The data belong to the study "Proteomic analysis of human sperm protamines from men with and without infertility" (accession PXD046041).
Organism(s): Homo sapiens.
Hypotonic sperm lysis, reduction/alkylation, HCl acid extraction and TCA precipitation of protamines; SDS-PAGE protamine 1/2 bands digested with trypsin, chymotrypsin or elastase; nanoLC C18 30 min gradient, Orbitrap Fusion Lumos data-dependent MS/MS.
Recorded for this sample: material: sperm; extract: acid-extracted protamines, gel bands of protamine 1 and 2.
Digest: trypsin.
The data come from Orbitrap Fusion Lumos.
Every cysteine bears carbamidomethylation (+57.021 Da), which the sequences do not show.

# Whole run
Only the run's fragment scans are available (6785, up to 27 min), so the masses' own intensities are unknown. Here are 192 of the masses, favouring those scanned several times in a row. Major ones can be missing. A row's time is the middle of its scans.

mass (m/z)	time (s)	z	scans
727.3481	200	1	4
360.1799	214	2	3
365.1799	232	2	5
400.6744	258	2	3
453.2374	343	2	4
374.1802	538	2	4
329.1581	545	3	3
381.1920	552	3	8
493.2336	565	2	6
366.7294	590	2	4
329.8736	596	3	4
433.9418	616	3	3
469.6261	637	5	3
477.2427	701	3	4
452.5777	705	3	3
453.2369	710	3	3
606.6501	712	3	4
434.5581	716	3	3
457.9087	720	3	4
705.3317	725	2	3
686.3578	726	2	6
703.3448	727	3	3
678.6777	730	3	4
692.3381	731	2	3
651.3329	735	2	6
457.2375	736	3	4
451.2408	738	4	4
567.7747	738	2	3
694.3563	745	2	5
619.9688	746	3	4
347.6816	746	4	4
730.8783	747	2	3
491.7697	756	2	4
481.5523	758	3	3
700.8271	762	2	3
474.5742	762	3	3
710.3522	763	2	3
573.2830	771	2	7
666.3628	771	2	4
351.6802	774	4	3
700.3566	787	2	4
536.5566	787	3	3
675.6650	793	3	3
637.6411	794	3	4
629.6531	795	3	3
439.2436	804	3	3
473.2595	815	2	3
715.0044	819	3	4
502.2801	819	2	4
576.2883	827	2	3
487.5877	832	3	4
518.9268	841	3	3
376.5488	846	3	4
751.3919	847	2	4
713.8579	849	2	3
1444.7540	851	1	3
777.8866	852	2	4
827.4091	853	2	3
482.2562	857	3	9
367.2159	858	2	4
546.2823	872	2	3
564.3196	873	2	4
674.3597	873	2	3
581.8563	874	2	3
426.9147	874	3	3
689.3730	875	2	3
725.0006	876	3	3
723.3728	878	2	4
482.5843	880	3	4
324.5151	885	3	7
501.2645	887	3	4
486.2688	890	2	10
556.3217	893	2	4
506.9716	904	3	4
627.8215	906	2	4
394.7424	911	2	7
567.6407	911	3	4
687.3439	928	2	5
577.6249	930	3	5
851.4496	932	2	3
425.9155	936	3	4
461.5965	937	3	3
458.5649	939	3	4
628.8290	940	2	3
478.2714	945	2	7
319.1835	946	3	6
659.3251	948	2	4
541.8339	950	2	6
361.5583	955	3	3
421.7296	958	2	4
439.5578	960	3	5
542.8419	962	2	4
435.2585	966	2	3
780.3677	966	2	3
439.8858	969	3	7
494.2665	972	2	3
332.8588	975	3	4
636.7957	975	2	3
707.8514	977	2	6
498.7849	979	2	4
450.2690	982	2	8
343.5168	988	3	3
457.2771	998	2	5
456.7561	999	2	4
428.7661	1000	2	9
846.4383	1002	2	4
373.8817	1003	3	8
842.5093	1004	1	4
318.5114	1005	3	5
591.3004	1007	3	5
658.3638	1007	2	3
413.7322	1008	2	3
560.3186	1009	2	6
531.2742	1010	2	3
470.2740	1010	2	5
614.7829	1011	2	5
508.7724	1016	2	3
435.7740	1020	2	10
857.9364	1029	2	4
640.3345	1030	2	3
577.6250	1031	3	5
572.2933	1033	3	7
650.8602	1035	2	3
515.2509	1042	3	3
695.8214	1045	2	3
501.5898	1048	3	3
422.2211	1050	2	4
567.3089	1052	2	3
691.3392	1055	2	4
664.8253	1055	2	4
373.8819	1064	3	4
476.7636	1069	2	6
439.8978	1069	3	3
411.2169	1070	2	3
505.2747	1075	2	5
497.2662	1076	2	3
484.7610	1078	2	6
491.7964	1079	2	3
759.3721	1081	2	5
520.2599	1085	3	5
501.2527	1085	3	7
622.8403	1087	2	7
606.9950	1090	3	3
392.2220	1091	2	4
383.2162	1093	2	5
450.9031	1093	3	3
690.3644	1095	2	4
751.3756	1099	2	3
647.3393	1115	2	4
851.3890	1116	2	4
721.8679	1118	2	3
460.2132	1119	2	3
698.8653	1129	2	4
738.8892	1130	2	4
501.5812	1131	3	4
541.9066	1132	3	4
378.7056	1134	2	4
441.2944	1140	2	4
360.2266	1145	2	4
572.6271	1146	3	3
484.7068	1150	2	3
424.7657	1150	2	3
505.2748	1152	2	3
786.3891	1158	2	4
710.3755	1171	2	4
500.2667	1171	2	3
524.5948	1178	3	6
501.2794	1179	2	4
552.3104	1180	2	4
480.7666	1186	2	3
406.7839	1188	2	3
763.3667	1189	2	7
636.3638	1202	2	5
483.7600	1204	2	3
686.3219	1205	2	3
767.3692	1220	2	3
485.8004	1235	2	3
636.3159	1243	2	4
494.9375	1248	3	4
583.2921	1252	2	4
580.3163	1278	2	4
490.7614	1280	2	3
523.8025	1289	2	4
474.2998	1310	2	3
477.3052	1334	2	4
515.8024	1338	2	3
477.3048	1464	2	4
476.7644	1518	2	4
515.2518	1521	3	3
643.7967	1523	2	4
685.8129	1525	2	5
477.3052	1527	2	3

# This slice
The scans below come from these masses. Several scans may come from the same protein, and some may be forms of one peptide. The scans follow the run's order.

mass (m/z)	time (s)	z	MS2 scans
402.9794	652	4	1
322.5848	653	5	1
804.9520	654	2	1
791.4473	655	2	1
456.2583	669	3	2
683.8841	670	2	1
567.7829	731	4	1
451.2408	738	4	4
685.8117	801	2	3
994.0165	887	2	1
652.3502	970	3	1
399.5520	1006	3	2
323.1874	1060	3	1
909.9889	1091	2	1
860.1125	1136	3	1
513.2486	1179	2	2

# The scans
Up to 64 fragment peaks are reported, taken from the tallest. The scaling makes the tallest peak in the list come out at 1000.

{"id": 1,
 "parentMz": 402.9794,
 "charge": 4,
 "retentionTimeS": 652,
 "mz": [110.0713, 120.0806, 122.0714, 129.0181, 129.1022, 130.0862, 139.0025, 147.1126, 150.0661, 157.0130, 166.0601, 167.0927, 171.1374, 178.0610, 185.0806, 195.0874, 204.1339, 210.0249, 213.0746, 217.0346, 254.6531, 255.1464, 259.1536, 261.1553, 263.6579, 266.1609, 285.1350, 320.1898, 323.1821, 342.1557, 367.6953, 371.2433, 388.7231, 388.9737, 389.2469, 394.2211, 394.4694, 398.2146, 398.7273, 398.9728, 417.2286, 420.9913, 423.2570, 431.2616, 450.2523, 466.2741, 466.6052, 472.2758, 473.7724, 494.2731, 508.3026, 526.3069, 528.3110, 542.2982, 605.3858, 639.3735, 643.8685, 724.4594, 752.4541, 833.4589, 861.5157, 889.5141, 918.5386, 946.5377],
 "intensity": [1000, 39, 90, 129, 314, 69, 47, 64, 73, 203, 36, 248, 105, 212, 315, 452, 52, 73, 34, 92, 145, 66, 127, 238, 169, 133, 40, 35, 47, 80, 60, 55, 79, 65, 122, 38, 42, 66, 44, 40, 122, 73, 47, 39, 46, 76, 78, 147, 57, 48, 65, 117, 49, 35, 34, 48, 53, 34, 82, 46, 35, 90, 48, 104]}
Peak assignments: imm(H) (110.07), imm(F) (120.08), y1-H2O (129.10), y1-NH3 (130.09), y1 (147.11), a2 (167.09), b2 (195.09), y2 (204.13), y5-NH3++ (255.15), y3 (261.16), y5++ (263.66), internal HK (266.16), internal HF (285.14), internal HKG (323.18), b3 (342.16), b6++ (367.70), y7++ (388.72), y4 (389.25), precursor-NH3++++ (398.73), b7++ (417.23), y11+++ (423.26), b11+++ (450.25), y12+++ (472.28), b8++ (473.77), y5 (526.31), b9++ (542.30), b7 (833.46), a8 (918.54), b8 (946.54)
First choice: GHFHRVVIHHKGGK (99%)

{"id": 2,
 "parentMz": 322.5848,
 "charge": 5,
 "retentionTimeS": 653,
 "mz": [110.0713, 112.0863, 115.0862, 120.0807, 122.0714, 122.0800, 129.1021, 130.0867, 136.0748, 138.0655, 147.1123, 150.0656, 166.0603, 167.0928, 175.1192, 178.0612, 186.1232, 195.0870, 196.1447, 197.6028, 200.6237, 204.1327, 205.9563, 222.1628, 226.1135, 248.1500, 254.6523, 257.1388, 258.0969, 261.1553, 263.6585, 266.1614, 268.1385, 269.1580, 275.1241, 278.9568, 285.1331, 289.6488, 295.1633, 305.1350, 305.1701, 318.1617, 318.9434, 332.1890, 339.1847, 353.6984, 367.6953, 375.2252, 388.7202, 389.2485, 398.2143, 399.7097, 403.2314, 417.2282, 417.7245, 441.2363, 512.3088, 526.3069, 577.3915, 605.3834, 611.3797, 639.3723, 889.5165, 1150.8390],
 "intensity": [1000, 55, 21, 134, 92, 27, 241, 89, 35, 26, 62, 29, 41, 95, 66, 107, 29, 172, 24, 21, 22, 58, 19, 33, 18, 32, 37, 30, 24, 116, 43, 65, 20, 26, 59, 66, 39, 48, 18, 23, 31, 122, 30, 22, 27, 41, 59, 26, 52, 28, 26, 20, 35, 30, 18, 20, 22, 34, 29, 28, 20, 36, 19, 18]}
Same neutral mass as scan 1, in a different charge state and at about the same time. The peaks in common include that scan's b6++, b7++, y1, y2, y3, y4, y5 and y5++.
Peak assignments: imm(H) (110.07), imm(R-NH3) (112.09), imm(F) (120.08), y1-H2O (129.10), y1-NH3 (130.09), y1 (147.11), a2 (167.09), y2-H2O (186.12), b2 (195.09), y2 (204.13), internal HF-CO (257.14), y3 (261.16), y5++ (263.66), internal HK (266.16), internal HH (275.12), internal HF (285.13), b5++ (318.16), y6++ (332.19), b6++ (367.70), y4 (389.25), b7++ (417.23), internal FHR (441.24), y5 (526.31)
First choice: GHFHRVVIHHKGGK (99%)

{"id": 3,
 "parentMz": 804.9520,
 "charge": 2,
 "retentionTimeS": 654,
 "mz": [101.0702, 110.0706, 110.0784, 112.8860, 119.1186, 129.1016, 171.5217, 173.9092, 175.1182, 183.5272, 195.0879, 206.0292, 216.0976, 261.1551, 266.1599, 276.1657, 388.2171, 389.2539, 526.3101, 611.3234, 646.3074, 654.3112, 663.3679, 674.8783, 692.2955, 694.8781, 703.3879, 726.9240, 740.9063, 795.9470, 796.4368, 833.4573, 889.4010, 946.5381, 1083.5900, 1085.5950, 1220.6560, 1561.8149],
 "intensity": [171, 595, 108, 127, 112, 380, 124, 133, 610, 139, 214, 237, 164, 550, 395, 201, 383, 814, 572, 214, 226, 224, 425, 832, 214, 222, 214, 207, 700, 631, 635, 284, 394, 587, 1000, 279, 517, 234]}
Same neutral mass as scan 1, at another charge and at about the same time. Recurring here: that scan's b2, b7, b8, y3, y4 and y5.
Peak assignments: imm(H) (110.07), y1-H2O (129.10), b2 (195.09), y3 (261.16), internal HK (266.16), y4 (389.25), y5 (526.31), y6 (663.37), b11++ (674.88), b12-NH3++ (694.88), b12++ (703.39), precursor-H2O++ (795.95), precursor-NH3++ (796.44), b7 (833.46), b8 (946.54), b9 (1083.59), b10 (1220.66)
First choice: GHFHRVVIHHKGGK (99%)

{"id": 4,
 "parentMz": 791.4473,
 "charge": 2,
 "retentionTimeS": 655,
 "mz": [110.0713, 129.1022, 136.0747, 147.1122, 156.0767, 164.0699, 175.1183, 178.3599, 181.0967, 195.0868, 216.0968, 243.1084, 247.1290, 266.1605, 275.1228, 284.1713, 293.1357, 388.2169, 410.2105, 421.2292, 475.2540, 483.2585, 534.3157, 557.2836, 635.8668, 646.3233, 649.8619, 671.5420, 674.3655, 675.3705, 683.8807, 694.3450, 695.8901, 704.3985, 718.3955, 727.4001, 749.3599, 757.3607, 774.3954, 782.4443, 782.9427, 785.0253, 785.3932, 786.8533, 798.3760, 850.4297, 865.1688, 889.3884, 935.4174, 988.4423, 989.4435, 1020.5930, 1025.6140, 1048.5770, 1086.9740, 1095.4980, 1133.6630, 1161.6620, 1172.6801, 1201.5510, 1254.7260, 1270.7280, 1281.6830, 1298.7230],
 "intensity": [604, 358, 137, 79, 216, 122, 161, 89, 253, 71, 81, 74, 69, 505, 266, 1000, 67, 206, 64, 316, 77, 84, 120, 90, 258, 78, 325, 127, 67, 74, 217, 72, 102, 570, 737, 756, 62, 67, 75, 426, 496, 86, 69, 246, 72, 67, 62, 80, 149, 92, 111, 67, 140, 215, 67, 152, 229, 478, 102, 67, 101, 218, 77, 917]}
Peak assignments: imm(H) (110.07), y1-H2O (129.10), y1 (147.11), internal GH (195.09), internal HH-CO (247.13), y2-H2O (266.16), internal HH (275.12), y2 (284.17), b4 (410.21), y3 (421.23), b8++ (475.25), y4 (534.32), b5 (557.28), b11++ (649.86), y11-NH3++ (675.37), y11++ (683.88), b6 (694.35), b12++ (718.40), precursor-H2O++ (782.44), precursor-NH3++ (782.94), b7 (850.43), y8 (1025.61), b9 (1048.58), a10 (1133.66), b10 (1161.66), y9 (1172.68), a11 (1270.73), b11-NH3 (1281.68), b11 (1298.72)
First choice: SKGHFHRVVIHHK (98%)

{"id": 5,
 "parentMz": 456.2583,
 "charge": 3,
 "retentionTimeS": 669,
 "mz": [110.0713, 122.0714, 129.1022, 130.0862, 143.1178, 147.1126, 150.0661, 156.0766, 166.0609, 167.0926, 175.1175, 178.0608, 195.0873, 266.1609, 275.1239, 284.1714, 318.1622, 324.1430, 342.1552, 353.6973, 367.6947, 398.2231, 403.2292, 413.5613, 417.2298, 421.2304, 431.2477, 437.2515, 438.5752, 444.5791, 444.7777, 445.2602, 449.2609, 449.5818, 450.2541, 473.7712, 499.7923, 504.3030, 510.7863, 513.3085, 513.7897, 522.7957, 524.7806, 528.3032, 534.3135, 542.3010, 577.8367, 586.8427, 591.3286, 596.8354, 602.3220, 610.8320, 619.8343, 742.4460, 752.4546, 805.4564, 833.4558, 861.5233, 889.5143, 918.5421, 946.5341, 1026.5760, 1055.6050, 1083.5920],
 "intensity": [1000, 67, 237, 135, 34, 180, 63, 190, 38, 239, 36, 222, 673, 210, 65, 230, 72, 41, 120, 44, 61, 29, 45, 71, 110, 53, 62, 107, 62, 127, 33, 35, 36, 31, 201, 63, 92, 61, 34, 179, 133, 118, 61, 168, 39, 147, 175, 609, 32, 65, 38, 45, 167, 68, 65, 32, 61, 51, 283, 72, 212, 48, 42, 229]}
Compared with scan 4, the neutral mass is about 215.13 Da lighter. Recurring here: scan 4's y1, y2, y3 and y4. Shifted by that mass, divided by the ion's charge: that scan's b4 to 195.09 (b2 here), b5 to 342.16 (b3 here), b8++ to 367.69 (b6++ here), b9 to 833.46 (b7 here), b10 to 946.53 (b8 here).
Peak assignments: imm(H) (110.07), y1-H2O (129.10), y1-NH3 (130.09), y1 (147.11), a2 (167.09), b2 (195.09), y2-H2O (266.16), internal HH (275.12), y2 (284.17), b5++ (318.16), b3-H2O (324.14), b3 (342.16), b6++ (367.69), b7++ (417.23), y3 (421.23), y10+++ (437.25), y7++ (444.78), precursor-H2O+++ (450.25), b8++ (473.77), y8++ (513.31), y4 (534.31), b9++ (542.30), y9++ (586.84), b10-NH3++ (602.32), b10++ (610.83), a7 (805.46), b7 (833.46), a8 (918.54), b8 (946.53), a9 (1055.61), b9 (1083.59)
First choice: GHFHRVVIHHK (99%)

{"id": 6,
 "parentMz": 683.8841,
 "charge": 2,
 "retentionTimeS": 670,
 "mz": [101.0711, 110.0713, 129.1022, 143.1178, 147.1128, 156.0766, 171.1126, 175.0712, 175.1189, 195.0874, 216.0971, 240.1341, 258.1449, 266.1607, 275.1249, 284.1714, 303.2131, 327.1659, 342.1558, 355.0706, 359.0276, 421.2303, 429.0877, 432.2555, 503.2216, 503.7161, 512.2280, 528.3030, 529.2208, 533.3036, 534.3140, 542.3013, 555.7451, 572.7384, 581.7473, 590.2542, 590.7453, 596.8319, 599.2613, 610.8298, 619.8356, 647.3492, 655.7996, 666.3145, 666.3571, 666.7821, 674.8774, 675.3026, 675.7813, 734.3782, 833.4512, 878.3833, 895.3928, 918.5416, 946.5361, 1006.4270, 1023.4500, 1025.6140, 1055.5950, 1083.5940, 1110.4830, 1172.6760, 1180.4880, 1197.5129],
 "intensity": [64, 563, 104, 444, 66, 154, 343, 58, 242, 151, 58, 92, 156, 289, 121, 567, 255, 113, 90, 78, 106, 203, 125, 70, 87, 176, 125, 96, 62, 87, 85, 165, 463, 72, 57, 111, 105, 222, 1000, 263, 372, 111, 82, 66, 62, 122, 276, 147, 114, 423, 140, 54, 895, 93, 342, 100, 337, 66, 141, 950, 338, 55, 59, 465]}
The same neutral mass as scan 5, at another charge and at about the same time. The peaks in common include that scan's b8, b9, b9++, b10++, y1, y2, y3 and y4.
Peak assignments: imm(H) (110.07), y1-H2O (129.10), y1 (147.11), b2 (195.09), y2-H2O (266.16), y2 (284.17), b3 (342.16), y3 (421.23), y4 (534.31), b9++ (542.30), b10++ (610.83), precursor-H2O++ (674.88), b6 (734.38), b7 (833.45), a8 (918.54), b8 (946.54), y8 (1025.61), a9 (1055.60), b9 (1083.59), y9 (1172.68)
First choice: GHFHRVVIHHK (98%)
Apparently also in the isolation window: GLSSQCSNTEKR, 2+, precursor 683.82. Ions: b2 (171.11), y1 (175.12), b3 (258.14), y2 (303.21), y3 (432.26), y4 (533.30), y5 (647.35)

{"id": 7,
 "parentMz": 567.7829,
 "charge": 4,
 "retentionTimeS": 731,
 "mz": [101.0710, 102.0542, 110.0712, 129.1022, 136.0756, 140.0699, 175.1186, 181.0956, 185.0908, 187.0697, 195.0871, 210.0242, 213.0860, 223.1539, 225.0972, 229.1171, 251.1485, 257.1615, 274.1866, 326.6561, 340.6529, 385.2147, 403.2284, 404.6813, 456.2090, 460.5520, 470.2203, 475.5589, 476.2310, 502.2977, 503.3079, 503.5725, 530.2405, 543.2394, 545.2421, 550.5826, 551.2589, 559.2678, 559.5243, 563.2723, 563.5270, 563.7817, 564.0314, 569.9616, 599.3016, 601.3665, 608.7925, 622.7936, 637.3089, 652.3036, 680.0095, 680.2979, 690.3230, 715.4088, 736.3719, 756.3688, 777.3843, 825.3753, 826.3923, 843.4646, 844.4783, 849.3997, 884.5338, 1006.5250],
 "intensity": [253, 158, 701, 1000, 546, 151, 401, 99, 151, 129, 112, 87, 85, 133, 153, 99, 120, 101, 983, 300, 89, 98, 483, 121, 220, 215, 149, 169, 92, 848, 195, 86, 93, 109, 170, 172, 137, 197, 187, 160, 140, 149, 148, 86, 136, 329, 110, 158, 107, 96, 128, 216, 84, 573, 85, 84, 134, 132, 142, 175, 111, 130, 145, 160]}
Peak assignments: imm(Q) (101.07), a1 (102.05), imm(H) (110.07), imm(Y) (136.08), y1 (175.12), internal GH (195.09), b2-H2O (213.09), internal SH (225.10), internal VE (229.12), y2-NH3 (257.16), y2 (274.19), b6-H2O++ (340.65), y3-H2O (385.21), y3 (403.23), b7-H2O++ (404.68), b4-H2O (456.21), y4 (502.30), b5-H2O (543.24), b10++ (563.27), precursor-NH3++++ (563.53), y9-NH3++ (563.78), y14+++ (569.96), y5 (601.37), b11-H2O++ (622.79), y16+++ (637.31), y17+++ (680.01), b6-H2O (680.30), y6 (715.41), y13-NH3++ (777.38), b14-H2O++ (825.38), y7 (843.46), y8 (1006.53)
First choice: ETKN[Deamidated]SHQNKGHYQNVVEVR (85%) / ETKNSHQN[Deamidated]KGHYQNVVEVR (5%)

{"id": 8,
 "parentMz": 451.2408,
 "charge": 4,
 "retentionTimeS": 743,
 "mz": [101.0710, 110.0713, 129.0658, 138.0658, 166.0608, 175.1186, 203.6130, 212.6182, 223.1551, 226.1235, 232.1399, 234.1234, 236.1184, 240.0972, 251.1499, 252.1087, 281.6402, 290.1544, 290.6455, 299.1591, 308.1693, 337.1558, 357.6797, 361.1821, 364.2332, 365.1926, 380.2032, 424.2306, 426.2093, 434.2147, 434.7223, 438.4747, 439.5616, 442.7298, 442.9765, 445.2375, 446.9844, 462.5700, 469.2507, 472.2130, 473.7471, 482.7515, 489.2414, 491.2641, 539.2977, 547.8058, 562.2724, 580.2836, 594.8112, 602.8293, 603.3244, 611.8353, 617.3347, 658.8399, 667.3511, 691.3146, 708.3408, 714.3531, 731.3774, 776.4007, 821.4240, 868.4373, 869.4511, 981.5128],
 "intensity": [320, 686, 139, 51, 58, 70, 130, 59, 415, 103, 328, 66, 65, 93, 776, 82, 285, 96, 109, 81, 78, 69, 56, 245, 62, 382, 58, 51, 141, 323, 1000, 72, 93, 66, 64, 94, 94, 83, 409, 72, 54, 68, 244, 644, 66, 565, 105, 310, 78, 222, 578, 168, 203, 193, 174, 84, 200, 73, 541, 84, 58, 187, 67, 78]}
Peak assignments: imm(Q) (101.07), imm(H) (110.07), y1 (175.12), a2 (223.16), y2 (232.14), y4-H2O++ (236.12), b2 (251.15), internal HN (252.11), b6-H2O++ (281.64), b6++ (290.65), b3 (308.17), y6-NH3++ (357.68), y3 (361.18), internal LLH (364.23), b4 (365.19), internal HNK (380.20), y7-NH3++ (426.21), b5-H2O (434.21), y7++ (434.72), precursor-NH3++++ (446.98), y4-NH3 (472.21), y8-NH3++ (482.75), y4 (489.24), y8++ (491.26), y9-NH3++ (539.30), y9++ (547.81), b6-H2O (562.27), b6 (580.28), y10-H2O++ (602.83), y10-NH3++ (603.32), y10++ (611.84), y5 (617.33), y11-NH3++ (667.35), b7-NH3 (691.31), b7 (708.34), y6-NH3 (714.35), y6 (731.38), y14++ (776.40), b8 (821.42), y7 (868.44), y8 (981.51)
First choice: HLGGSQQLLHNKQEGR (99%)

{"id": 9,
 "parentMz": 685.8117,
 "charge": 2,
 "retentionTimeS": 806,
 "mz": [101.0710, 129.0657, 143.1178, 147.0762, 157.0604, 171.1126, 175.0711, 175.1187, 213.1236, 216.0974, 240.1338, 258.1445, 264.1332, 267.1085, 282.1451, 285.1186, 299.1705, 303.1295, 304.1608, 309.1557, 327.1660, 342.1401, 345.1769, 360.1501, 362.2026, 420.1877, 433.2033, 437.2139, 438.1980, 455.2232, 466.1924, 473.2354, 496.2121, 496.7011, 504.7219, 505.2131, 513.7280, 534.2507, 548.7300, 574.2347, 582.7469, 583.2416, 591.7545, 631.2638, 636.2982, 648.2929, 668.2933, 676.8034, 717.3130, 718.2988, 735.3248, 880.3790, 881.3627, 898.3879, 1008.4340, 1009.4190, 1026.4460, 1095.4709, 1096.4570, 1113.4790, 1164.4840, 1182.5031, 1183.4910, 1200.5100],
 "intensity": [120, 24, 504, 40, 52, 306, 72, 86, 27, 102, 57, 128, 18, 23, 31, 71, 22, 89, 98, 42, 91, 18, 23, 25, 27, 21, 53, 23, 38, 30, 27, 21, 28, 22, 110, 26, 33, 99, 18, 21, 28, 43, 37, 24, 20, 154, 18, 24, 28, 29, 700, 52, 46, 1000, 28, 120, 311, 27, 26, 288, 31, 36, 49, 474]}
Peak assignments: imm(Q) (101.07), a2 (143.12), internal SS-CO (147.08), internal SS-H2O (157.06), b2 (171.11), internal SS (175.07), y1 (175.12), internal SQ (216.10), b3-H2O (240.13), b3 (258.14), internal SSQ-H2O (285.12), internal SSQ (303.13), y2 (304.16), b4-H2O (327.17), b4 (345.18), y3 (433.20), b5-H2O (455.22), internal SSQY (466.19), b5 (473.24), y8-H2O++ (504.72), y8-NH3++ (505.21), y8++ (513.73), y4 (534.25), y9-NH3++ (548.73), y10-H2O++ (591.75), y5-NH3 (631.26), b6 (636.30), y5 (648.29), precursor-H2O++ (676.80), y6-H2O (717.31), y6-NH3 (718.30), y6 (735.32), y7-H2O (880.38), y7-NH3 (881.36), y7 (898.39), y8-H2O (1008.43), y8-NH3 (1009.42), y8 (1026.45), y9-H2O (1095.47), y9-NH3 (1096.46), y9 (1113.48), y10-H2O (1182.50), y10-NH3 (1183.49), y10 (1200.51)
First choice: GISSQYSNTEER (99%)

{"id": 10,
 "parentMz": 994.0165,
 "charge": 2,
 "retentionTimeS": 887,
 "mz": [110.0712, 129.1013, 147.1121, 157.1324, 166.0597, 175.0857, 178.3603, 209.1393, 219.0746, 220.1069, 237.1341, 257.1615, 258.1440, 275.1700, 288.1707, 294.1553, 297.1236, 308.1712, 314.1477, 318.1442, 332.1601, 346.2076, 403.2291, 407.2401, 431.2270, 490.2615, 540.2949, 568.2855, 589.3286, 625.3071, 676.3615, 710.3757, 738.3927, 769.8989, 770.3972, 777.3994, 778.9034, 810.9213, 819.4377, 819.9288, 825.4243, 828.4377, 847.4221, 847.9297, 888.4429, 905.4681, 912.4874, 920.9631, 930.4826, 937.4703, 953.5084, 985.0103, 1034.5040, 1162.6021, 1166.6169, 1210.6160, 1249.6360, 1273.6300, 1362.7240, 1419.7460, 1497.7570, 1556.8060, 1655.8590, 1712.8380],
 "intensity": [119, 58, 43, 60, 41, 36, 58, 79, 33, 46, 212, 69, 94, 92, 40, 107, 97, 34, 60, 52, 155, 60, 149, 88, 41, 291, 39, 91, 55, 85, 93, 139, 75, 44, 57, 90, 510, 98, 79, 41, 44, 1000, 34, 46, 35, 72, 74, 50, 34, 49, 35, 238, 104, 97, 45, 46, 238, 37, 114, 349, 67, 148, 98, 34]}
Peak assignments: imm(H) (110.07), y1-H2O (129.10), y1 (147.11), internal VH-CO (209.14), internal VH (237.13), y2-H2O (257.16), y2-NH3 (258.14), y2 (275.17), internal VHG (294.16), internal HGL (308.17), b2-H2O (314.15), internal W[Dioxidation]V (318.14), b2 (332.16), y3 (346.21), y4 (403.23), internal VHGL (407.24), b3 (431.23), y5 (490.26), a4 (540.29), b4 (568.29), y6 (589.33), b5 (625.31), y7 (676.36), y14++ (710.38), b6 (738.39), y15-H2O++ (769.90), y15-NH3++ (770.40), y8 (777.40), y15++ (778.90), y16-H2O++ (819.44), y16-NH3++ (819.93), b7 (825.42), y16++ (828.44), b16-H2O++ (847.93), y9-NH3 (888.44), y9 (905.47), b17++ (920.96), y17++ (937.47), b8 (953.51), precursor-H2O++ (985.01), y10 (1034.50), y11 (1162.60), b10 (1210.62), y12 (1249.64), y13 (1362.72), y14 (1419.75), b13 (1497.76), y15 (1556.81), y16 (1655.86), b16 (1712.84)
First choice: LW[Dioxidation]VHGLSKEQTSVSGAQK (90%)

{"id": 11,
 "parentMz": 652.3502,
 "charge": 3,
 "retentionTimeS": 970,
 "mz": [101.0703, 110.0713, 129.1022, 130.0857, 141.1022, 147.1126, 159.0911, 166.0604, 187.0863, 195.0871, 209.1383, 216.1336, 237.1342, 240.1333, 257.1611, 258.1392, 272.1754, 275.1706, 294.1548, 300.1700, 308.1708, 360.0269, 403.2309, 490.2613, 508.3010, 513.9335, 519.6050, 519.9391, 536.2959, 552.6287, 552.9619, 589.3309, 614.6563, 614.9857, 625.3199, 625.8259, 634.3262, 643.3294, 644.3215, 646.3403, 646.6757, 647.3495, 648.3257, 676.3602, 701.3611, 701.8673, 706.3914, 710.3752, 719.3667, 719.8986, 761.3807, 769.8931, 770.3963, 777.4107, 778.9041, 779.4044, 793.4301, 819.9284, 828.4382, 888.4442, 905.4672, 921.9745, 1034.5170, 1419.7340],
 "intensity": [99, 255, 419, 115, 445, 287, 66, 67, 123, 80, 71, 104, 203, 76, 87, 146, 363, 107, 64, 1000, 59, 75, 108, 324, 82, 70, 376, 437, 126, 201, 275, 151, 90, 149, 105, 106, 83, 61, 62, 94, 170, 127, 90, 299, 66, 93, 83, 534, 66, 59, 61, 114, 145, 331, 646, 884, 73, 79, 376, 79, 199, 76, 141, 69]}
Relative to scan 10, the neutral mass is about 31.99 Da lighter. Shared peaks include that scan's y7, y8, y9, y10, y14, y14++, y15++ and y16++. Shifted by that mass: scan 10's b2 to 300.17, b4 to 536.30, b7 to 793.43.
Peak assignments: imm(Q) (101.07), imm(H) (110.07), y1-H2O (129.10), y1-NH3 (130.09), y1 (147.11), imm(W) (159.09), internal HG (195.09), internal VH-CO (209.14), internal SK (216.13), internal VH (237.13), y2-H2O (257.16), a2 (272.18), y2 (275.17), internal VHG (294.15), b2 (300.17), internal HGL (308.17), y4 (403.23), y5 (490.26), a4 (508.30), y15+++ (519.61), y15+++ isotope (519.94), b4 (536.30), y16+++ (552.63), y16+++ isotope (552.96), y6 (589.33), y17+++ (614.66), y17+++ isotope (614.99), y12++ (625.32), y12++ isotope (625.83), precursor-H2O+++ (646.34), precursor-NH3+++ (646.68), y7 (676.36), y14-H2O++ (701.36), y14-NH3++ (701.87), y14++ (710.38), y15-H2O++ (769.89), y15-NH3++ (770.40), y8 (777.41), y15++ (778.90), y15++ isotope (779.40), b7 (793.43), y16-NH3++ (819.93), y16++ (828.44), y9-NH3 (888.44), y9 (905.47), y10 (1034.52), y14 (1419.73)
First choice: LWVHGLSKEQTSVSGAQK (99%)

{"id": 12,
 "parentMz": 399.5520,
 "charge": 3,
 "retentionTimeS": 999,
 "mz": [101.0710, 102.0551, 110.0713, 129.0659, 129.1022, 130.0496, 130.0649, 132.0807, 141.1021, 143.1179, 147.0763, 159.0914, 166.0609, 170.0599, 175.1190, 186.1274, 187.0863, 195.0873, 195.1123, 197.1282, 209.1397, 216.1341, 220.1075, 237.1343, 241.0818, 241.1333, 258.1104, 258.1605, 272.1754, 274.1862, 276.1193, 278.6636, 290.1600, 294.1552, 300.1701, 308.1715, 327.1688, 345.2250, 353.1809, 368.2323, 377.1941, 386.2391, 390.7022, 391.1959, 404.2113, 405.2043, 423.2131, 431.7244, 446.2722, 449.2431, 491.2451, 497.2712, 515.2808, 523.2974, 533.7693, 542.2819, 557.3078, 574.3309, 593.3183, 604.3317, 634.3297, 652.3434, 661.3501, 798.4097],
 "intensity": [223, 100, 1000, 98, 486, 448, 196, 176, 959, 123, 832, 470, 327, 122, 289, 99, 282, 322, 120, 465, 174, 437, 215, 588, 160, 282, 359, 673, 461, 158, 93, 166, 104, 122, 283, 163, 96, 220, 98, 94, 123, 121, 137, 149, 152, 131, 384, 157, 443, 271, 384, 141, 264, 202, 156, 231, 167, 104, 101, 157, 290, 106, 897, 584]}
Compared with scan 11, the neutral mass is about 758.39 Da lighter. Recurring here: that scan's b2. Shifted by that mass, divided by the ion's charge: scan 11's y9 to 147.08 (y1 here), y10 to 276.12 (y2 here), y14 to 661.35 (y6 here), y16++ to 449.24 (y8++ here).
Peak assignments: imm(Q) (101.07), imm(E) (102.06), imm(H) (110.07), y1-H2O (129.07), y1-NH3 (130.05), y1 (147.08), imm(W) (159.09), internal HG (195.09), internal VH-CO (209.14), internal SK (216.13), internal VH (237.13), y2-H2O (258.11), a2 (272.18), y2 (276.12), y5-NH3++ (294.16), b2 (300.17), internal HGL (308.17), internal GLSK (386.24), y7-H2O++ (390.70), y7-NH3++ (391.20), y3 (404.21), internal WVH (423.21), y8++ (449.24), y4 (491.25), y9-NH3++ (533.77), y9++ (542.28), b5 (593.32), y5 (604.33), y6 (661.35), y7 (798.41)
First choice: LWVHGLSKEQ (99%)

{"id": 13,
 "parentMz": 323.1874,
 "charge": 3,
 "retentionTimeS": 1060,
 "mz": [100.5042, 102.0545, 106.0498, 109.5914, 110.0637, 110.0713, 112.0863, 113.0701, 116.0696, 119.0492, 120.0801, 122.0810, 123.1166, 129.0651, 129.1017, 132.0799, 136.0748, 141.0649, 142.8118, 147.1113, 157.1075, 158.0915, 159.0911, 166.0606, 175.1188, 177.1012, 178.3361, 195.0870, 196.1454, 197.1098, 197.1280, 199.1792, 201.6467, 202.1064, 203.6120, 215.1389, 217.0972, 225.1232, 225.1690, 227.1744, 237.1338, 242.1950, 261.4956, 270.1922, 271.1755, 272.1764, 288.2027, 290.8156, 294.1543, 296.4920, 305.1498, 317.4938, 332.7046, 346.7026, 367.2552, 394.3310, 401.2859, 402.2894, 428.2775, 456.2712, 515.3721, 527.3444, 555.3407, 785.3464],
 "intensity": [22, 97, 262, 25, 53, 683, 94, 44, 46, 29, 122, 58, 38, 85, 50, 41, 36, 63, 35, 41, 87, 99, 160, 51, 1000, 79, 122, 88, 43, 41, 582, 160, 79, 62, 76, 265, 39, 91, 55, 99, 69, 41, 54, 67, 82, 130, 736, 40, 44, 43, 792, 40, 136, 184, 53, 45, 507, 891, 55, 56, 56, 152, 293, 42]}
Peak assignments: y1 (106.05), imm(H) (110.07), imm(R-NH3) (112.09), imm(W) (159.09), a2 (242.20), b2 (270.19), b5++ (346.70), a3 (428.28), b3 (456.27), a4 (527.34), b4 (555.34)
First choice: RLWVHGLS (70%) / other (30%)

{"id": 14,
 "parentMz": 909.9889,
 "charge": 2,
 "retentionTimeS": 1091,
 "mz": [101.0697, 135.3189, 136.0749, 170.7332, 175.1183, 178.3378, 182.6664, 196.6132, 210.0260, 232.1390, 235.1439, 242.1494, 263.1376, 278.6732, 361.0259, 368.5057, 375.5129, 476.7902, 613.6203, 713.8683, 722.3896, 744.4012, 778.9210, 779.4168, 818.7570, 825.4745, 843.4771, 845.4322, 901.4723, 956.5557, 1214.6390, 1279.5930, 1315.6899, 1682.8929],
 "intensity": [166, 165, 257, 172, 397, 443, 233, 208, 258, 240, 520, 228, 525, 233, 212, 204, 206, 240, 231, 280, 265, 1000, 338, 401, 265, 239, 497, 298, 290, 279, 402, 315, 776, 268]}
Peak assignments: imm(Q) (101.07), imm(Y) (136.07), y1 (175.12), a2 (235.14), internal LQ (242.15), b2 (263.14), y12-NH3++ (713.87), y6 (744.40), y13++ (778.92), y13++ isotope (779.42), y7 (843.48), precursor-NH3++ (901.47), y8 (956.56), y10 (1214.64), y11 (1315.69)
First choice: YVLQTEELVANKQQR (99%)

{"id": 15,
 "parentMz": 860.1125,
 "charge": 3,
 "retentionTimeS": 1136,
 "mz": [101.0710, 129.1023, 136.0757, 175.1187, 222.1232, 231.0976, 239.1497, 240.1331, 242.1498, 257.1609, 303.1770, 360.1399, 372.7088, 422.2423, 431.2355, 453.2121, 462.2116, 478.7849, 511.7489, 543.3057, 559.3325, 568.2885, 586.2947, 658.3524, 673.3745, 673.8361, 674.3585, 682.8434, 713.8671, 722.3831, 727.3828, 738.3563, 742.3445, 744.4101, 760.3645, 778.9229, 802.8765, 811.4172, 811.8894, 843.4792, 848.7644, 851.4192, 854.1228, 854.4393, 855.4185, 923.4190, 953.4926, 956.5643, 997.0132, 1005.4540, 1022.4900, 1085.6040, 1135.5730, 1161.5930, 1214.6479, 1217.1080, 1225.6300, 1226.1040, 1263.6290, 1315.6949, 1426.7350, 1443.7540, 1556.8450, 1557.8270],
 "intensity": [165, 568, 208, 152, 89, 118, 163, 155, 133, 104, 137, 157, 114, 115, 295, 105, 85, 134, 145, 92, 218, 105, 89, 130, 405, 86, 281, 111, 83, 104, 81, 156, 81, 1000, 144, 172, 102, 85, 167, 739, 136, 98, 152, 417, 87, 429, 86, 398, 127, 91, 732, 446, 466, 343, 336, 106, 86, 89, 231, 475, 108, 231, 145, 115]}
Against scan 14, this peptide measures about 759.35 Da heavier. Recurring here: that scan's y1, y6, y7, y8, y10, y11 and y13++. Shifted by that mass: scan 14's b2 to 1022.49 (b10 here).
Peak assignments: imm(Q) (101.07), imm(Y) (136.08), y1 (175.12), internal TE (231.10), b2-H2O (239.15), b2-NH3 (240.13), internal LQ (242.15), b2 (257.16), y2 (303.18), internal TEE (360.14), y6++ (372.71), y7++ (422.24), y3 (431.24), b9-H2O++ (453.21), b9++ (462.21), y8++ (478.78), b10++ (511.75), y9++ (543.31), y4 (559.33), b11++ (568.29), b6 (586.29), y11++ (658.35), y5 (673.37), b13-H2O++ (673.84), b13++ (682.84), y12-NH3++ (713.87), y12++ (722.38), y6-NH3 (727.38), b14-H2O++ (738.36), b8-H2O (742.34), y6 (744.41), b8 (760.36), y13++ (778.92), b15-H2O++ (802.88), b15++ (811.89), y7 (843.48), precursor-NH3+++ (854.44), b9 (923.42), y8 (956.56), y17++ (997.01), b10-NH3 (1005.45), b10 (1022.49), y9 (1085.60), b11 (1135.57), y21++ (1161.59), y10 (1214.65), y22-NH3++ (1217.11), b12 (1263.63), y11 (1315.69), y12-NH3 (1426.74), y12 (1443.75), y13 (1556.85)
First choice: KQGGSQSSYVLQTEELVANKQQR (99%)

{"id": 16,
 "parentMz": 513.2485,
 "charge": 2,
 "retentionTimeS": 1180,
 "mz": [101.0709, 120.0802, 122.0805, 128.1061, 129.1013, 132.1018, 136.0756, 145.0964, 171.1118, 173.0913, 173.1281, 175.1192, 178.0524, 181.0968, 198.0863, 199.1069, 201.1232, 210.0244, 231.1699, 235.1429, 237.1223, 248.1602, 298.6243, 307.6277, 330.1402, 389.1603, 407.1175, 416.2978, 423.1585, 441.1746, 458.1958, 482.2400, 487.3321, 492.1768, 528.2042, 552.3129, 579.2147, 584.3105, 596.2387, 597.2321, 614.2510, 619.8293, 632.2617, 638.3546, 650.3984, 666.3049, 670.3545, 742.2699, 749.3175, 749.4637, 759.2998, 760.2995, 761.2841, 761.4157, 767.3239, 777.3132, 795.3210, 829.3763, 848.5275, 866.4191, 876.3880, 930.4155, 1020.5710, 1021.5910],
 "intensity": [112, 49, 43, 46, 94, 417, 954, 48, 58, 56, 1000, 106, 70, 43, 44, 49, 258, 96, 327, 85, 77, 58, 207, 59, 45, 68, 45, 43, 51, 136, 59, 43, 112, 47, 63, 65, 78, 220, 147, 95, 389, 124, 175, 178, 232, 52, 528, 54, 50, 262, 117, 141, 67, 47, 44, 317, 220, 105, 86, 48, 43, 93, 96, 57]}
Peak assignments: a1 (101.07), y1 (132.10), imm(Y) (136.08), y2 (231.17), b4 (330.14), b5-NH3 (441.17), b5 (458.20), b6-NH3 (528.20), b7-H2O (614.25), b7 (632.26), b8-H2O (777.31), b8 (795.32), b9-H2O (876.39)
First choice: QGGSQSSYVL (99%)

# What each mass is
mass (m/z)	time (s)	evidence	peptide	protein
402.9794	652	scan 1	GHFHRVVIHHKGGK	SEMG1
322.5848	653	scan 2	GHFHRVVIHHKGGK	SEMG1
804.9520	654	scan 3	GHFHRVVIHHKGGK	SEMG1
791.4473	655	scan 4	SKGHFHRVVIHHK	SEMG1
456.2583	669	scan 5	GHFHRVVIHHK	SEMG1
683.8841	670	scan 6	GHFHRVVIHHK	SEMG1
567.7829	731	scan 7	ETKN[Deamidated]SHQNKGHYQNVVEVR (site uncertain)	SEMG1
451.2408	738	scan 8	HLGGSQQLLHNKQEGR	SEMG1
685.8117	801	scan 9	GISSQYSNTEER	SEMG1
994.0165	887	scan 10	LW[Dioxidation]VHGLSKEQTSVSGAQK	SEMG1
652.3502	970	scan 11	LWVHGLSKEQTSVSGAQK	SEMG1
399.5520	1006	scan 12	LWVHGLSKEQ	SEMG1 (or a close relative)
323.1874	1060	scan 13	RLWVHGLS (uncertain)	SEMG1 (or a close relative), if the peptide is right
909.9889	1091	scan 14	YVLQTEELVANKQQR	SEMG1
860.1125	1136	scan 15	KQGGSQSSYVLQTEELVANKQQR	SEMG1
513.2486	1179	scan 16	QGGSQSSYVL	SEMG1 (or a close relative)

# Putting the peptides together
- Scans 1, 2, 3, 4, 5, 6, 7, 8, 9, 10, 11, 12, 14, 15 and 16: 11 peptides of Semenogelin-1 (SEMG1, P04279). These scans cover residues 99-114, 119-134, 154-183 and 186-227 of its 462 residues. 2 of the peptides could also come from a close relative. Scan 13 may belong here too.